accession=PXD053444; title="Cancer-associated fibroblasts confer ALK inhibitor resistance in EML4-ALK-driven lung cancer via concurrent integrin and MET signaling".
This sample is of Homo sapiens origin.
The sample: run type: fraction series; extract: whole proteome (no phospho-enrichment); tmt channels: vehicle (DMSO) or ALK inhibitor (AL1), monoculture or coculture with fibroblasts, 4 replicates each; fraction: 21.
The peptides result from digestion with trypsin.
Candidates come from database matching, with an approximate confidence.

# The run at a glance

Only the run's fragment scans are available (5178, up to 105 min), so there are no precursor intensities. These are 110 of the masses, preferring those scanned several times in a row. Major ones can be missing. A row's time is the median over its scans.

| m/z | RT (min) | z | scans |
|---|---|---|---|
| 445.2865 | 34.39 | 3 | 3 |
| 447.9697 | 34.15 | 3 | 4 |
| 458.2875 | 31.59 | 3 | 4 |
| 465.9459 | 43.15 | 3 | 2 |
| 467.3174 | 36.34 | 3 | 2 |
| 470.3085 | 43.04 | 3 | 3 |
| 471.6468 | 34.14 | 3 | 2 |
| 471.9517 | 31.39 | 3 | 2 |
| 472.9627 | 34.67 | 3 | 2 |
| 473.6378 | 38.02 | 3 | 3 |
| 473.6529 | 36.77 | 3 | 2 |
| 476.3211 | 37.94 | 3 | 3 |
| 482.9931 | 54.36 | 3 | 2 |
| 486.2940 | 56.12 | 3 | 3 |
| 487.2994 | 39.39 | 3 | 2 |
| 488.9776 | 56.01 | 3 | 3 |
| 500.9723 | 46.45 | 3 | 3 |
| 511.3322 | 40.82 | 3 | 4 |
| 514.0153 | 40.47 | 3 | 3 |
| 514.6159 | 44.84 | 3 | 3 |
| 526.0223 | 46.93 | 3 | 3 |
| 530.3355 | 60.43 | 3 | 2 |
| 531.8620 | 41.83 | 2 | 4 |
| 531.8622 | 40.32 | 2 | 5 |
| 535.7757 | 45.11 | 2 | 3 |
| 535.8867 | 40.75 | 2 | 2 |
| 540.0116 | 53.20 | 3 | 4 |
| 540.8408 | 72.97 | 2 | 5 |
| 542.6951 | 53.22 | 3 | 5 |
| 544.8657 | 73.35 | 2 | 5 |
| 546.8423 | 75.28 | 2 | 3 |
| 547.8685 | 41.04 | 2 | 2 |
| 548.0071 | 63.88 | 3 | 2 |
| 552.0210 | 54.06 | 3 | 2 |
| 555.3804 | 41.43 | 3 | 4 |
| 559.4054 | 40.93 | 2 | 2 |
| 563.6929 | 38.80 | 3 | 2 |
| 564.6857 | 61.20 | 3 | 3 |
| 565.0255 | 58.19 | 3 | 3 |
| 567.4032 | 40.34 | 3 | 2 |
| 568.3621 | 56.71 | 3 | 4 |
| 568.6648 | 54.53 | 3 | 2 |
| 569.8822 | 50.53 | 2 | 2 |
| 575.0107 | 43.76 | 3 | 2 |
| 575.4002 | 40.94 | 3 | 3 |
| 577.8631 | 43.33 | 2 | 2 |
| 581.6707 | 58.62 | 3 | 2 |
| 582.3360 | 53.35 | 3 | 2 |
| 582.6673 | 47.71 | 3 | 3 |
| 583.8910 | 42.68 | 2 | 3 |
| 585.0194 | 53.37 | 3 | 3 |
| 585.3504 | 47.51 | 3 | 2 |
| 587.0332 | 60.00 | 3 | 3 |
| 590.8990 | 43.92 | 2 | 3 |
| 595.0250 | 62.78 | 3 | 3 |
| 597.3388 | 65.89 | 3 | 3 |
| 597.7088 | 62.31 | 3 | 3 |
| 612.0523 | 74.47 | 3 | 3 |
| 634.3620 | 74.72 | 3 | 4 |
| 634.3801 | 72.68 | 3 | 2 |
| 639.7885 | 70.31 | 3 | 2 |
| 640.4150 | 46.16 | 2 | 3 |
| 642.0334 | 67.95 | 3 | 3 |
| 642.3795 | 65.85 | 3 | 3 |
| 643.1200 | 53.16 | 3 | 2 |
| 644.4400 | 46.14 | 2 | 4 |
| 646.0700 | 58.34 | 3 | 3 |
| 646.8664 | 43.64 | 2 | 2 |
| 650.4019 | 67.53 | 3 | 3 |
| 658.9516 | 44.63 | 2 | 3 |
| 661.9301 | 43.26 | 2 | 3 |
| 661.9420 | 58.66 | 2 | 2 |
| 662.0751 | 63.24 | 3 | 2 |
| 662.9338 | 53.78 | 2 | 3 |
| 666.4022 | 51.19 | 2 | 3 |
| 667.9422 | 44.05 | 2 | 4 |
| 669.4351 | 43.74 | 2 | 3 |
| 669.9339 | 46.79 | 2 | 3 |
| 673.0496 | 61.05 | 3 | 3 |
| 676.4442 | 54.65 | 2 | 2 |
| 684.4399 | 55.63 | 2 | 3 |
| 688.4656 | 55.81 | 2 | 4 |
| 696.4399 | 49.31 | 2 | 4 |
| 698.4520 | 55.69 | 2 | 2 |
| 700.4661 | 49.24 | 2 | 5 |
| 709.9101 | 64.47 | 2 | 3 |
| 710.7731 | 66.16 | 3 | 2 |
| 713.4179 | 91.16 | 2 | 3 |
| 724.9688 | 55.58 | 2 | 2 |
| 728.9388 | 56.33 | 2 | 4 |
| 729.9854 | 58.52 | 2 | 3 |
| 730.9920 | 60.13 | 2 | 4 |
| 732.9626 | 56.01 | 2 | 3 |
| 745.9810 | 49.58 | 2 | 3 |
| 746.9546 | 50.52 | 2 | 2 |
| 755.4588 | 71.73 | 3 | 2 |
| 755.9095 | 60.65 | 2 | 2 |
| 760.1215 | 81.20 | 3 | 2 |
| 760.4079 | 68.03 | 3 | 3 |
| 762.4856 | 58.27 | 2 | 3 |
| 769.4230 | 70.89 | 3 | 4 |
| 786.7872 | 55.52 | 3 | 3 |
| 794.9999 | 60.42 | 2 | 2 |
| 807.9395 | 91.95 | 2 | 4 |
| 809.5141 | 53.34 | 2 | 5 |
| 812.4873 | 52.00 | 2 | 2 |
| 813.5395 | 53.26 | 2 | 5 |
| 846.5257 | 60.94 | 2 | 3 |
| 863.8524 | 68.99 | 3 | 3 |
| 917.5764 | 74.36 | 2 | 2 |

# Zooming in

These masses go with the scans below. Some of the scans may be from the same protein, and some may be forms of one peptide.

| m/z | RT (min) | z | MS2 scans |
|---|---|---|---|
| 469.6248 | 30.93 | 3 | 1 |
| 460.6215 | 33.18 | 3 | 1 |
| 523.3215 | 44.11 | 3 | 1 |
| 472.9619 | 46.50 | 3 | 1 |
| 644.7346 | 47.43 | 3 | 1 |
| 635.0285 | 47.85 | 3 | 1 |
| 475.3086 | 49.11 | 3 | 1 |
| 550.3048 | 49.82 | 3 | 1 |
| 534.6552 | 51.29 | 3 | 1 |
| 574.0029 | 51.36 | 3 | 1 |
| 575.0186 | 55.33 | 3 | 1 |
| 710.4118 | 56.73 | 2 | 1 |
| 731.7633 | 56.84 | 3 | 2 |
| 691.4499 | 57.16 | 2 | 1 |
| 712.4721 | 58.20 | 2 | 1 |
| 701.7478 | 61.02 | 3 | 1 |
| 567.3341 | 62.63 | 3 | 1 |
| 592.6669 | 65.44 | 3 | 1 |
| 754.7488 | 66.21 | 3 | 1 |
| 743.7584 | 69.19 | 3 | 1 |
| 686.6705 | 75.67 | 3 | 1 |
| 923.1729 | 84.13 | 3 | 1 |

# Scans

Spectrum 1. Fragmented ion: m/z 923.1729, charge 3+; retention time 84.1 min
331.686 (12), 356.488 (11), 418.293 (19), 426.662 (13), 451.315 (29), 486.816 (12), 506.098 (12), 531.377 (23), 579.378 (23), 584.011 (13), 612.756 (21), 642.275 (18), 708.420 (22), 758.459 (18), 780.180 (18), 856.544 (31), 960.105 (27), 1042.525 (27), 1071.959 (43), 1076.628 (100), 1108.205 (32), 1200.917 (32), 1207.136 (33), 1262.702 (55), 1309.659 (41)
Marked peaks:
451.32 → y1 +K(tmtpro)
579.38 → y2 +Q
708.42 → y3 +E
1309.66 → y8
418.29 → b1 +(tmtpro)-L
531.38 → b2 +L
856.54 → b5 +PDI
1076.63 → b7 +YG
1262.70 → b8 +W
Rank 1: (tmtpro)-LLPDIYGWPVATENWEQK(tmtpro) [almost certain]
Protein: Neprilysin (MME, P08473)

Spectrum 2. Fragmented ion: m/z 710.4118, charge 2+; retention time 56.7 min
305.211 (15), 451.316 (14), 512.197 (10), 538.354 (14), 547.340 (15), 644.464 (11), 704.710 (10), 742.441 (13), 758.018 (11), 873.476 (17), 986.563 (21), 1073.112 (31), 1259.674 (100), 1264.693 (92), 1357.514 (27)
Marked peaks:
451.32 → y1 +K(tmtpro)
538.35 → y2 +S
742.44 → y4 +GF
873.48 → y5 +M
986.56 → y6 +L
547.34 → b2 +(tmtpro)-EL
305.21 → tag ion
Rank 1: (tmtpro)-ELMGFSK(tmtpro) [almost certain]
Protein: Structural maintenance of chromosomes protein 4 (SMC4, Q9NTJ3)

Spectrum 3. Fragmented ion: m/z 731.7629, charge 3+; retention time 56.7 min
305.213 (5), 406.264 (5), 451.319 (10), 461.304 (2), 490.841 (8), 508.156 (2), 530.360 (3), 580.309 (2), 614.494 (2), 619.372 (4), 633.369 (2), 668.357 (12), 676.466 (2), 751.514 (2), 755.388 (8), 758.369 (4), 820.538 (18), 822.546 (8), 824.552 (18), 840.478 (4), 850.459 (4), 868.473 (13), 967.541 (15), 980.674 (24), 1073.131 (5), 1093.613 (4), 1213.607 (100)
Marked peaks:
451.32 → y1 +K(tmtpro)
980.67 → y3 +PK(tmtpro)
490.84 → y3^2
406.26 → b1 +(tmtpro)-T
668.36 → b3 +FD
755.39 → b4 +S
868.47 → b5 +I
967.54 → b6 +V
1213.61 → b8 +MD
850.46 → b5-H2O
840.48 → a5
530.36 → int PK(tmtpro)
305.21 → tag ion
Rank 1: (tmtpro)-TFDSIVMDPK(tmtpro)K(tmtpro) [almost certain]
Protein: Protein disulfide-isomerase A4 (PDIA4, P13667)

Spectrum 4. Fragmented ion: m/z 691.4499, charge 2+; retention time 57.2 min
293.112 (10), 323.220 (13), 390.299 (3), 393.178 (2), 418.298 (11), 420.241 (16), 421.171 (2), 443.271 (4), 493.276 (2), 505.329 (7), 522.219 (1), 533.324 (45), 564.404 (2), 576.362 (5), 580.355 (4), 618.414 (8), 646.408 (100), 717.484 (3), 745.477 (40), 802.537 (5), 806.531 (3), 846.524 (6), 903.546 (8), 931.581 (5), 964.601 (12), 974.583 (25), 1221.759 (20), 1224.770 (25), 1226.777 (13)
Marked peaks:
580.36 → y2 +EK(tmtpro)
806.53 → y4 +II
964.60 → y6 +SA
418.30 → b1 +(tmtpro)-I
505.33 → b2 +S
576.36 → b3 +A
802.54 → b5 +II
931.58 → b6 +E
390.30 → a1
Rank 1: (tmtpro)-ISAIIEK(tmtpro) [highly likely]; or (tmtpro)-ISAILEK(tmtpro) [less likely]
Protein: Protein Red (IK, Q13123) (or a close relative)

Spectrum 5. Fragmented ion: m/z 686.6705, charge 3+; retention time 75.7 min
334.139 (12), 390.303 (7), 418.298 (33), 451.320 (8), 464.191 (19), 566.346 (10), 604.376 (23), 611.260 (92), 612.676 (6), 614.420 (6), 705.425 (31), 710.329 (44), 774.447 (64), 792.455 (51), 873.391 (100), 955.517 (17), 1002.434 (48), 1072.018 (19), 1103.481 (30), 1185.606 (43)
Marked peaks:
464.19 → y3 +C(cam)RE
611.26 → y4 +F
710.33 → y5 +V
873.39 → y6 +Y
1002.43 → y7 +E
1103.48 → y8 +T
418.30 → b1 +(tmtpro)-I
604.38 → b2 +W
705.43 → b3 +T
792.46 → b4 +S
955.52 → b5 +Y
1185.61 → b7 +TE
774.45 → b4-H2O
390.30 → a1
Rank 1: (tmtpro)-IWTSYTEYVFC(cam)RE [almost certain]
Protein: BTB/POZ domain-containing protein KCTD12 (KCTD12, Q96CX2)

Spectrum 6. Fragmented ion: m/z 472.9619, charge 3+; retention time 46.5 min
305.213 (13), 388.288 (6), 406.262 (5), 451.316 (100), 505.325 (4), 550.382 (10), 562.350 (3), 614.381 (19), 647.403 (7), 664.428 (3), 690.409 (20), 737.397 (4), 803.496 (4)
Marked peaks:
451.32 → y1 +K(tmtpro)
614.38 → y2 +Y
406.26 → b1 +(tmtpro)-T
505.33 → b2 +V
562.35 → b3 +G
690.41 → b4 +Q
803.50 → b5 +L
305.21 → tag ion
Rank 1: (tmtpro)-TVGQLYK(tmtpro) [almost certain]
Protein: Myosin-9 (MYH9, P35579) (or a close relative)

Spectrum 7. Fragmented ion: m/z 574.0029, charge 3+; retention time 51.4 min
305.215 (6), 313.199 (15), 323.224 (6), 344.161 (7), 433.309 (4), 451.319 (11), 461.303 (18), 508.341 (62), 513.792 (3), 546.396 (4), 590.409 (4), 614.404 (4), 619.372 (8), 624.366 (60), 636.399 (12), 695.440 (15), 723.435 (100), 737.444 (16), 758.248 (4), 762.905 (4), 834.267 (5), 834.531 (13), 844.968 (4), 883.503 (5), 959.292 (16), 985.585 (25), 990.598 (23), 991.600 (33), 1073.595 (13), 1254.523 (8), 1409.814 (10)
Marked peaks:
451.32 → y1 +K(tmtpro)
508.34 → y2 +G
636.40 → y3 +Q
737.44 → y4 +T
461.30 → b2 +(tmtpro)-GV
624.37 → b3 +Y
723.44 → b4 +V
619.37 → y3-NH3
433.31 → a2
695.44 → a4
305.22 → tag ion
Rank 1: (tmtpro)-GVYVPYTQGK(tmtpro) [almost certain]
Protein: Beta-secretase 1 (BACE1, P56817)

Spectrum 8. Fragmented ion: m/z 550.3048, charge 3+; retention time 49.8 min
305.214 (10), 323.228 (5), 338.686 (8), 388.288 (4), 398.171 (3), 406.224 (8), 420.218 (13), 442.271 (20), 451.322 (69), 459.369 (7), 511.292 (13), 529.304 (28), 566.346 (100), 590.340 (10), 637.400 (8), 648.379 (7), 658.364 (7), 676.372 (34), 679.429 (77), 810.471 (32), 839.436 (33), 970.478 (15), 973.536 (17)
Marked peaks:
451.32 → y1 +K(tmtpro)
566.35 → y2 +D
679.43 → y3 +L
810.47 → y4 +M
973.54 → y5 +Y
442.27 → b1 +(tmtpro)-H
529.30 → b2 +S
676.37 → b3 +F
338.69 → b3^2
839.44 → b4 +Y
420.22 → b4^2
970.48 → b5 +M
511.29 → b2-H2O
658.36 → b3-H2O
648.38 → a3
398.17 → int SFY
305.21 → tag ion
Rank 1: (tmtpro)-HSFYMLDK(tmtpro) [almost certain]
Protein: Integrin alpha-1 (ITGA1, P56199)

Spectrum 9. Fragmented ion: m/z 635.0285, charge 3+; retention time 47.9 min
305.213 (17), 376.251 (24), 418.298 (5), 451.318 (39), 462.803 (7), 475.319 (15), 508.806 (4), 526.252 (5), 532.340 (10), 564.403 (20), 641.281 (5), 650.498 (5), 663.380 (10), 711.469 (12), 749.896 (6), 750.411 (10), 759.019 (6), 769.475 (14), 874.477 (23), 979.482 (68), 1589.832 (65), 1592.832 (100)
Marked peaks:
451.32 → y1 +K(tmtpro)
564.40 → y2 +L
711.47 → y3 +F
462.80 → y5^2 +GR
376.25 → b1 +(tmtpro)-A
475.32 → b2 +V
532.34 → b3 +G
663.38 → b4 +M
750.41 → b5 +S
979.48 → b7 +ND
305.21 → tag ion
Rank 1: (tmtpro)-AVGMSNDGRFLK(tmtpro) [almost certain]
Protein: Serine/threonine-protein kinase WNK1 (WNK1, Q9H4A3)

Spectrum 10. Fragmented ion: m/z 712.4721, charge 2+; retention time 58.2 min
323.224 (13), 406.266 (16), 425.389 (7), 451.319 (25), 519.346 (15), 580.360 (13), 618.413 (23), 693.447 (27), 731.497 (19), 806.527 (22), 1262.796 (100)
Marked peaks:
451.32 → y1 +K(tmtpro)
580.36 → y2 +E
693.45 → y3 +I
806.53 → y4 +I
406.27 → b1 +(tmtpro)-T
519.35 → b2 +L
618.41 → b3 +V
731.50 → b4 +I
Rank 1: (tmtpro)-TLVIIEK(tmtpro) [almost certain]
Protein: Protein PAT1 homolog 1 (PATL1, Q86TB9)

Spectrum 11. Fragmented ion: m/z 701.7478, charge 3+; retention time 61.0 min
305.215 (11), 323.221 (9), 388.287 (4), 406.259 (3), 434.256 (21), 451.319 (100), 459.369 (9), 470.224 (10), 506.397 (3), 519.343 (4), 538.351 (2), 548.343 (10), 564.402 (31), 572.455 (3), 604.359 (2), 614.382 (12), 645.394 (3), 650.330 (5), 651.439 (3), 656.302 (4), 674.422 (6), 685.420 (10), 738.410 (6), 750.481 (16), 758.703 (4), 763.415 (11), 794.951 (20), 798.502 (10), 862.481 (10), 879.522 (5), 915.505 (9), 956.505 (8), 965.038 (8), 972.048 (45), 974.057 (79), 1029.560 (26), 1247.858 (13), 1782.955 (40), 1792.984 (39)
Marked peaks:
451.32 → y1 +K(tmtpro)
614.38 → y2 +Y
685.42 → y3 +A
798.50 → y4 +L
434.26 → b1 +(tmtpro)-E
650.33 → b3 +ES
763.42 → b4 +I
862.48 → b5 +V
406.26 → a1
305.22 → tag ion
Rank 1: (tmtpro)-EESIVSSLRLAYK(tmtpro) [almost certain]
Protein: ADP-ribosylation factor GTPase-activating protein 3 (ARFGAP3, Q9NP61)

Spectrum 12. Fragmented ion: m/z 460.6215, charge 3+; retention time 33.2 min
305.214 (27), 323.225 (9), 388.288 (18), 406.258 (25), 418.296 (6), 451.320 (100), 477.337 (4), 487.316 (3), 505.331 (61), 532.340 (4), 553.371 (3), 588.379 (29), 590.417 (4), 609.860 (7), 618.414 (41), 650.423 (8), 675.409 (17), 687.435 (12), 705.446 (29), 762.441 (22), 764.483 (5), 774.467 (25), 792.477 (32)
Marked peaks:
451.32 → y1 +K(tmtpro)
588.38 → y2 +H
675.41 → y3 +S
762.44 → y4 +S
406.26 → b1 +(tmtpro)-T
505.33 → b2 +V
618.41 → b3 +L
705.45 → b4 +S
792.48 → b5 +S
487.32 → b2-H2O
687.44 → b4-H2O
774.47 → b5-H2O
477.34 → a2
590.42 → a3
764.48 → a5
305.21 → tag ion
Rank 1: (tmtpro)-TVLSSHK(tmtpro) [almost certain]
Protein: Stalled ribosome sensor GCN1 (GCN1, Q92616)

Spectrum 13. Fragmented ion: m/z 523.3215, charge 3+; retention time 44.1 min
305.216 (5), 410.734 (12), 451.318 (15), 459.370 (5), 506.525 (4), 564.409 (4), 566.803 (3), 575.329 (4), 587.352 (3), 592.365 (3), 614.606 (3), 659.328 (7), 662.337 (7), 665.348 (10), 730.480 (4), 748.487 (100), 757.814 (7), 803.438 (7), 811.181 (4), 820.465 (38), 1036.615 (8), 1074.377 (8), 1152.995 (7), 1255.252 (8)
Marked peaks:
451.32 → y1 +K(tmtpro)
564.41 → y2 +I
748.49 → y4 +PS
592.37 → b2 +(tmtpro)-RM
820.47 → b4 +LD
410.73 → b4^2
730.48 → y4-H2O
575.33 → b2-NH3
803.44 → b4-NH3
305.22 → tag ion
Rank 1: (tmtpro)-RMLDPSIK(tmtpro) [almost certain]
Protein: Methionine adenosyltransferase 2 subunit beta (MAT2B, Q9NZL9)

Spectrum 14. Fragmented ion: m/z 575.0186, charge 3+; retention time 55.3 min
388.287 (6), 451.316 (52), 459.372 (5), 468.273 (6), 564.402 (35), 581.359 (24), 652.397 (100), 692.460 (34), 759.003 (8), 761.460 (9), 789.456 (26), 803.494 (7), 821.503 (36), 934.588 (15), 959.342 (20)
Marked peaks:
451.32 → y1 +K(tmtpro)
564.40 → y2 +L
692.46 → y3 +Q
821.50 → y4 +E
934.59 → y5 +L
468.27 → b1 +(tmtpro)-Y
581.36 → b2 +L
652.40 → b3 +A
789.46 → b4 +H
803.49 → y4-H2O
761.46 → a4
Rank 1: (tmtpro)-YLAHLEQLK(tmtpro) [almost certain]
Protein: Guanylate-binding protein 2 (GBP2, P32456)

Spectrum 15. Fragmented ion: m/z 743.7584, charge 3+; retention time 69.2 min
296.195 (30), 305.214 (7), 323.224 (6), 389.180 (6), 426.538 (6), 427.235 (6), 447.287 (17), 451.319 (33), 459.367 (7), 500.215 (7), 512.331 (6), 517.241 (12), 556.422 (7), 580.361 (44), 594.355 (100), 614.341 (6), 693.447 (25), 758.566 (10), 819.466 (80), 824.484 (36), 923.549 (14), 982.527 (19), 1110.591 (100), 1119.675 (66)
Marked peaks:
451.32 → y1 +K(tmtpro)
580.36 → y2 +E
693.45 → y3 +L
824.48 → y4 +M
923.55 → y5 +V
1119.68 → y7 +PV
447.29 → b2 +(tmtpro)-AA
594.36 → b3 +F
819.47 → b5 +PQ
982.53 → b6 +Y
1110.59 → b7 +Q
296.20 → int PVV
389.18 → int PQY
427.24 → int PVVM
517.24 → int PQYQ
305.21 → tag ion
Rank 1: (tmtpro)-AAFPQYQPVVMLEK(tmtpro) [almost certain]
Protein: Cell surface hyaluronidase CEMIP2 (CEMIP2, Q9UHN6)

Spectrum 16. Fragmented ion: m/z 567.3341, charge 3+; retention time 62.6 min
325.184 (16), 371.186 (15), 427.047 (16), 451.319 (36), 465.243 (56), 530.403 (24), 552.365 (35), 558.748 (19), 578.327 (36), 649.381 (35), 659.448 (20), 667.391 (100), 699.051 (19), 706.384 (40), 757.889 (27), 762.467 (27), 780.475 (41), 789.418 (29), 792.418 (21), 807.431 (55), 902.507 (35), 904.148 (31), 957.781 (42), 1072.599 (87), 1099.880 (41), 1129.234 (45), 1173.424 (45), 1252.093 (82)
Marked peaks:
451.32 → y1 +K(tmtpro)
552.37 → y2 +T
667.39 → y3 +D
780.48 → y4 +L
465.24 → b1 +(tmtpro)-C(cam)
578.33 → b2 +L
706.38 → b3 +Q
807.43 → b4 +T
649.38 → y3-H2O
762.47 → y4-H2O
789.42 → b4-H2O
902.51 → b5-H2O
Rank 1: (tmtpro)-C(cam)LQTLLDTK(tmtpro) [almost certain]
Protein: Stalled ribosome sensor GCN1 (GCN1, Q92616)

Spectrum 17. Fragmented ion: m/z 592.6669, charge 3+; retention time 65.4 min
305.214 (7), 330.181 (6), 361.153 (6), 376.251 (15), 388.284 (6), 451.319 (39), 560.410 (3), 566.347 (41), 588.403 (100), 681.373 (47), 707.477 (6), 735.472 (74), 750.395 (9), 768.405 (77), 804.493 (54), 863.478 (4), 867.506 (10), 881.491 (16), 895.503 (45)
Marked peaks:
451.32 → y1 +K(tmtpro)
566.35 → y2 +D
681.37 → y3 +D
768.41 → y4 +S
881.49 → y5 +L
376.25 → b1 +(tmtpro)-A
588.40 → b3 +VL
735.47 → b4 +F
895.50 → b5 +C(cam)
750.40 → y4-H2O
863.48 → y5-H2O
560.41 → a3
707.48 → a4
867.51 → a5
361.15 → int C(cam)LS
305.21 → tag ion
Rank 1: (tmtpro)-AVLFC(cam)LSDDK(tmtpro) [almost certain]
Protein: Cofilin-2 (CFL2, Q9Y281)

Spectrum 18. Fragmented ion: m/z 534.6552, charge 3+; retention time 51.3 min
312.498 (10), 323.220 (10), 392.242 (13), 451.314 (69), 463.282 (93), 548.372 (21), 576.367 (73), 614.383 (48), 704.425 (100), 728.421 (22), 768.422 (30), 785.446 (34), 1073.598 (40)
Marked peaks:
451.31 → y1 +K(tmtpro)
614.38 → y2 +Y
728.42 → y3 +N
785.45 → y4 +G
392.24 → b1 +(tmtpro)-S
463.28 → b2 +A
576.37 → b3 +I
704.43 → b4 +Q
768.42 → y4-NH3
548.37 → a3
Rank 1: (tmtpro)-SAIQLGNYK(tmtpro) [almost certain]
Protein: Decorin (DCN, P07585)

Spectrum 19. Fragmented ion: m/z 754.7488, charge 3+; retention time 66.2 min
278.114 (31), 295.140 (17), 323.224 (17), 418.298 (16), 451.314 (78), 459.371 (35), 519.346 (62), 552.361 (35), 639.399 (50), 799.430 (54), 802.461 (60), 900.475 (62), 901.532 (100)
Marked peaks:
451.31 → y1 +K(tmtpro)
552.36 → y2 +T
639.40 → y3 +S
799.43 → y4 +C(cam)
900.48 → y5 +T
418.30 → b1 +(tmtpro)-L
519.35 → b2 +T
802.46 → b5 +PGE
901.53 → b6 +V
278.11 → int YN
Rank 1: (tmtpro)-LTPGEVYNLATC(cam)STK(tmtpro) [almost certain]
Protein: Neuronal pentraxin-1 (NPTX1, Q15818)

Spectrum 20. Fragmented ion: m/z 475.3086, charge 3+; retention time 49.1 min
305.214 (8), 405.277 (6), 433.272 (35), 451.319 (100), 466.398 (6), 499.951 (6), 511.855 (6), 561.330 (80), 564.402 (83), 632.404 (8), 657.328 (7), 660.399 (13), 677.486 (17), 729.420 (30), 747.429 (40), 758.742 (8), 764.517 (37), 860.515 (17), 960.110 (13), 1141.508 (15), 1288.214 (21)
Marked peaks:
451.32 → y1 +K(tmtpro)
564.40 → y2 +L
677.49 → y3 +L
764.52 → y4 +S
433.27 → b1 +(tmtpro)-Q
561.33 → b2 +Q
660.40 → b3 +V
747.43 → b4 +S
860.52 → b5 +L
729.42 → b4-H2O
405.28 → a1
632.40 → a3
305.21 → tag ion
Rank 1: (tmtpro)-QQVSLLK(tmtpro) [almost certain]
Protein: Aminoacyl tRNA synthase complex-interacting multifunctional protein 1 (AIMP1, Q12904)

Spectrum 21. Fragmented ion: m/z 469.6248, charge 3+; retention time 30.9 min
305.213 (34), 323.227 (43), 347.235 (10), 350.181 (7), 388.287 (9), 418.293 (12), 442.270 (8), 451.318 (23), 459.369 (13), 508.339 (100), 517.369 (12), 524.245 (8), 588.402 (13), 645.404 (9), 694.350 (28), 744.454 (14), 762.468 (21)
Marked peaks:
451.32 → y1 +K(tmtpro)
508.34 → y2 +G
645.40 → y3 +H
418.29 → b1 +(tmtpro)-I
517.37 → b2 +V
588.40 → b3 +A
762.47 → b5 +SS
744.45 → b5-H2O
305.21 → tag ion
Rank 1: (tmtpro)-IVASSHGK(tmtpro) [almost certain]
Protein: SWI/SNF-related matrix-associated actin-dependent regulator of chromatin subfamily B member 1 (SMARCB1, Q12824)

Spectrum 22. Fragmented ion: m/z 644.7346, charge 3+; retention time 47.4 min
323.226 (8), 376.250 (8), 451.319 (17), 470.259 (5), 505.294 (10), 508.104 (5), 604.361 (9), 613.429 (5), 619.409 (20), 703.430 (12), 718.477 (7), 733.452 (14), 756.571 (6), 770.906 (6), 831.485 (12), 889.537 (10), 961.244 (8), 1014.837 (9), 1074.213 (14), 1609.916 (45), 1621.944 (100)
Marked peaks:
451.32 → y1 +K(tmtpro)
619.41 → y3 +PA
733.45 → y4 +N
376.25 → b1 +(tmtpro)-A
505.29 → b2 +E
604.36 → b3 +V
703.43 → b4 +V
831.49 → b5 +Q
Rank 1: (tmtpro)-AEVVQVIRNPAK(tmtpro) [almost certain]
Protein: Coiled-coil domain-containing protein 86 (CCDC86, Q9H6F5)

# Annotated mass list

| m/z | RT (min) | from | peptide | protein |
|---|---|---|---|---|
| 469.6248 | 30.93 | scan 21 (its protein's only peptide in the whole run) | (tmtpro)-IVASSHGK(tmtpro) | SMARCB1 (rests on one peptide) |
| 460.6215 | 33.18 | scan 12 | (tmtpro)-TVLSSHK(tmtpro) | GCN1 |
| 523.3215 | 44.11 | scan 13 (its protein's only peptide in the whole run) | (tmtpro)-RMLDPSIK(tmtpro) | MAT2B (rests on one peptide) |
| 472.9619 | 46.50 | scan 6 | (tmtpro)-TVGQLYK(tmtpro) | MYH9 (or a close relative) |
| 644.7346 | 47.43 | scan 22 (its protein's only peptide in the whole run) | (tmtpro)-AEVVQVIRNPAK(tmtpro) | CCDC86 (rests on one peptide) |
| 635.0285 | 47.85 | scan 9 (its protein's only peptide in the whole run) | (tmtpro)-AVGMSNDGRFLK(tmtpro) | WNK1 (rests on one peptide) |
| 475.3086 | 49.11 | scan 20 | (tmtpro)-QQVSLLK(tmtpro) | AIMP1 |
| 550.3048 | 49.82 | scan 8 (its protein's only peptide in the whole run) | (tmtpro)-HSFYMLDK(tmtpro) | ITGA1 (rests on one peptide) |
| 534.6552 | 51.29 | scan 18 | (tmtpro)-SAIQLGNYK(tmtpro) | DCN |
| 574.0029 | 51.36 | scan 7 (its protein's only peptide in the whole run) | (tmtpro)-GVYVPYTQGK(tmtpro) | BACE1 (rests on one peptide) |
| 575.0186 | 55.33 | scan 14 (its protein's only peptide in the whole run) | (tmtpro)-YLAHLEQLK(tmtpro) | GBP2 (rests on one peptide) |
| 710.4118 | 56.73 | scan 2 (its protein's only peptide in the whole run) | (tmtpro)-ELMGFSK(tmtpro) | SMC4 (rests on one peptide) |
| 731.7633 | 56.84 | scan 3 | (tmtpro)-TFDSIVMDPK(tmtpro)K(tmtpro) | PDIA4 |
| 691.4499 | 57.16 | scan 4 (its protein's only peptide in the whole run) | (tmtpro)-ISAIIEK(tmtpro) | IK (or a close relative) (rests on one peptide) |
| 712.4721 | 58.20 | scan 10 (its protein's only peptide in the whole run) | (tmtpro)-TLVIIEK(tmtpro) | PATL1 (rests on one peptide) |
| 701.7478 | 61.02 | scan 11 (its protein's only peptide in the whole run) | (tmtpro)-EESIVSSLRLAYK(tmtpro) | ARFGAP3 (rests on one peptide) |
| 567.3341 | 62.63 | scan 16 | (tmtpro)-C(cam)LQTLLDTK(tmtpro) | GCN1 |
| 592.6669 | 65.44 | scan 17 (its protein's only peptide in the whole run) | (tmtpro)-AVLFC(cam)LSDDK(tmtpro) | CFL2 (rests on one peptide) |
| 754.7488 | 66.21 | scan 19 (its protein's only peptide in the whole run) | (tmtpro)-LTPGEVYNLATC(cam)STK(tmtpro) | NPTX1 (rests on one peptide) |
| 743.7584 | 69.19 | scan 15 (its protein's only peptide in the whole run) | (tmtpro)-AAFPQYQPVVMLEK(tmtpro) | CEMIP2 (rests on one peptide) |
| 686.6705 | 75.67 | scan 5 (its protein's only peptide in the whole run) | (tmtpro)-IWTSYTEYVFC(cam)RE | KCTD12 (rests on one peptide) |
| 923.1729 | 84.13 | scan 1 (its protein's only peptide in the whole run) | (tmtpro)-LLPDIYGWPVATENWEQK(tmtpro) | MME (rests on one peptide) |

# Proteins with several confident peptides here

- Scans 12 and 16: 2 peptides of Stalled ribosome sensor GCN1 (GCN1, Q92616). These scans cover residues 610-616 and 1595-1603 of its 2671 residues.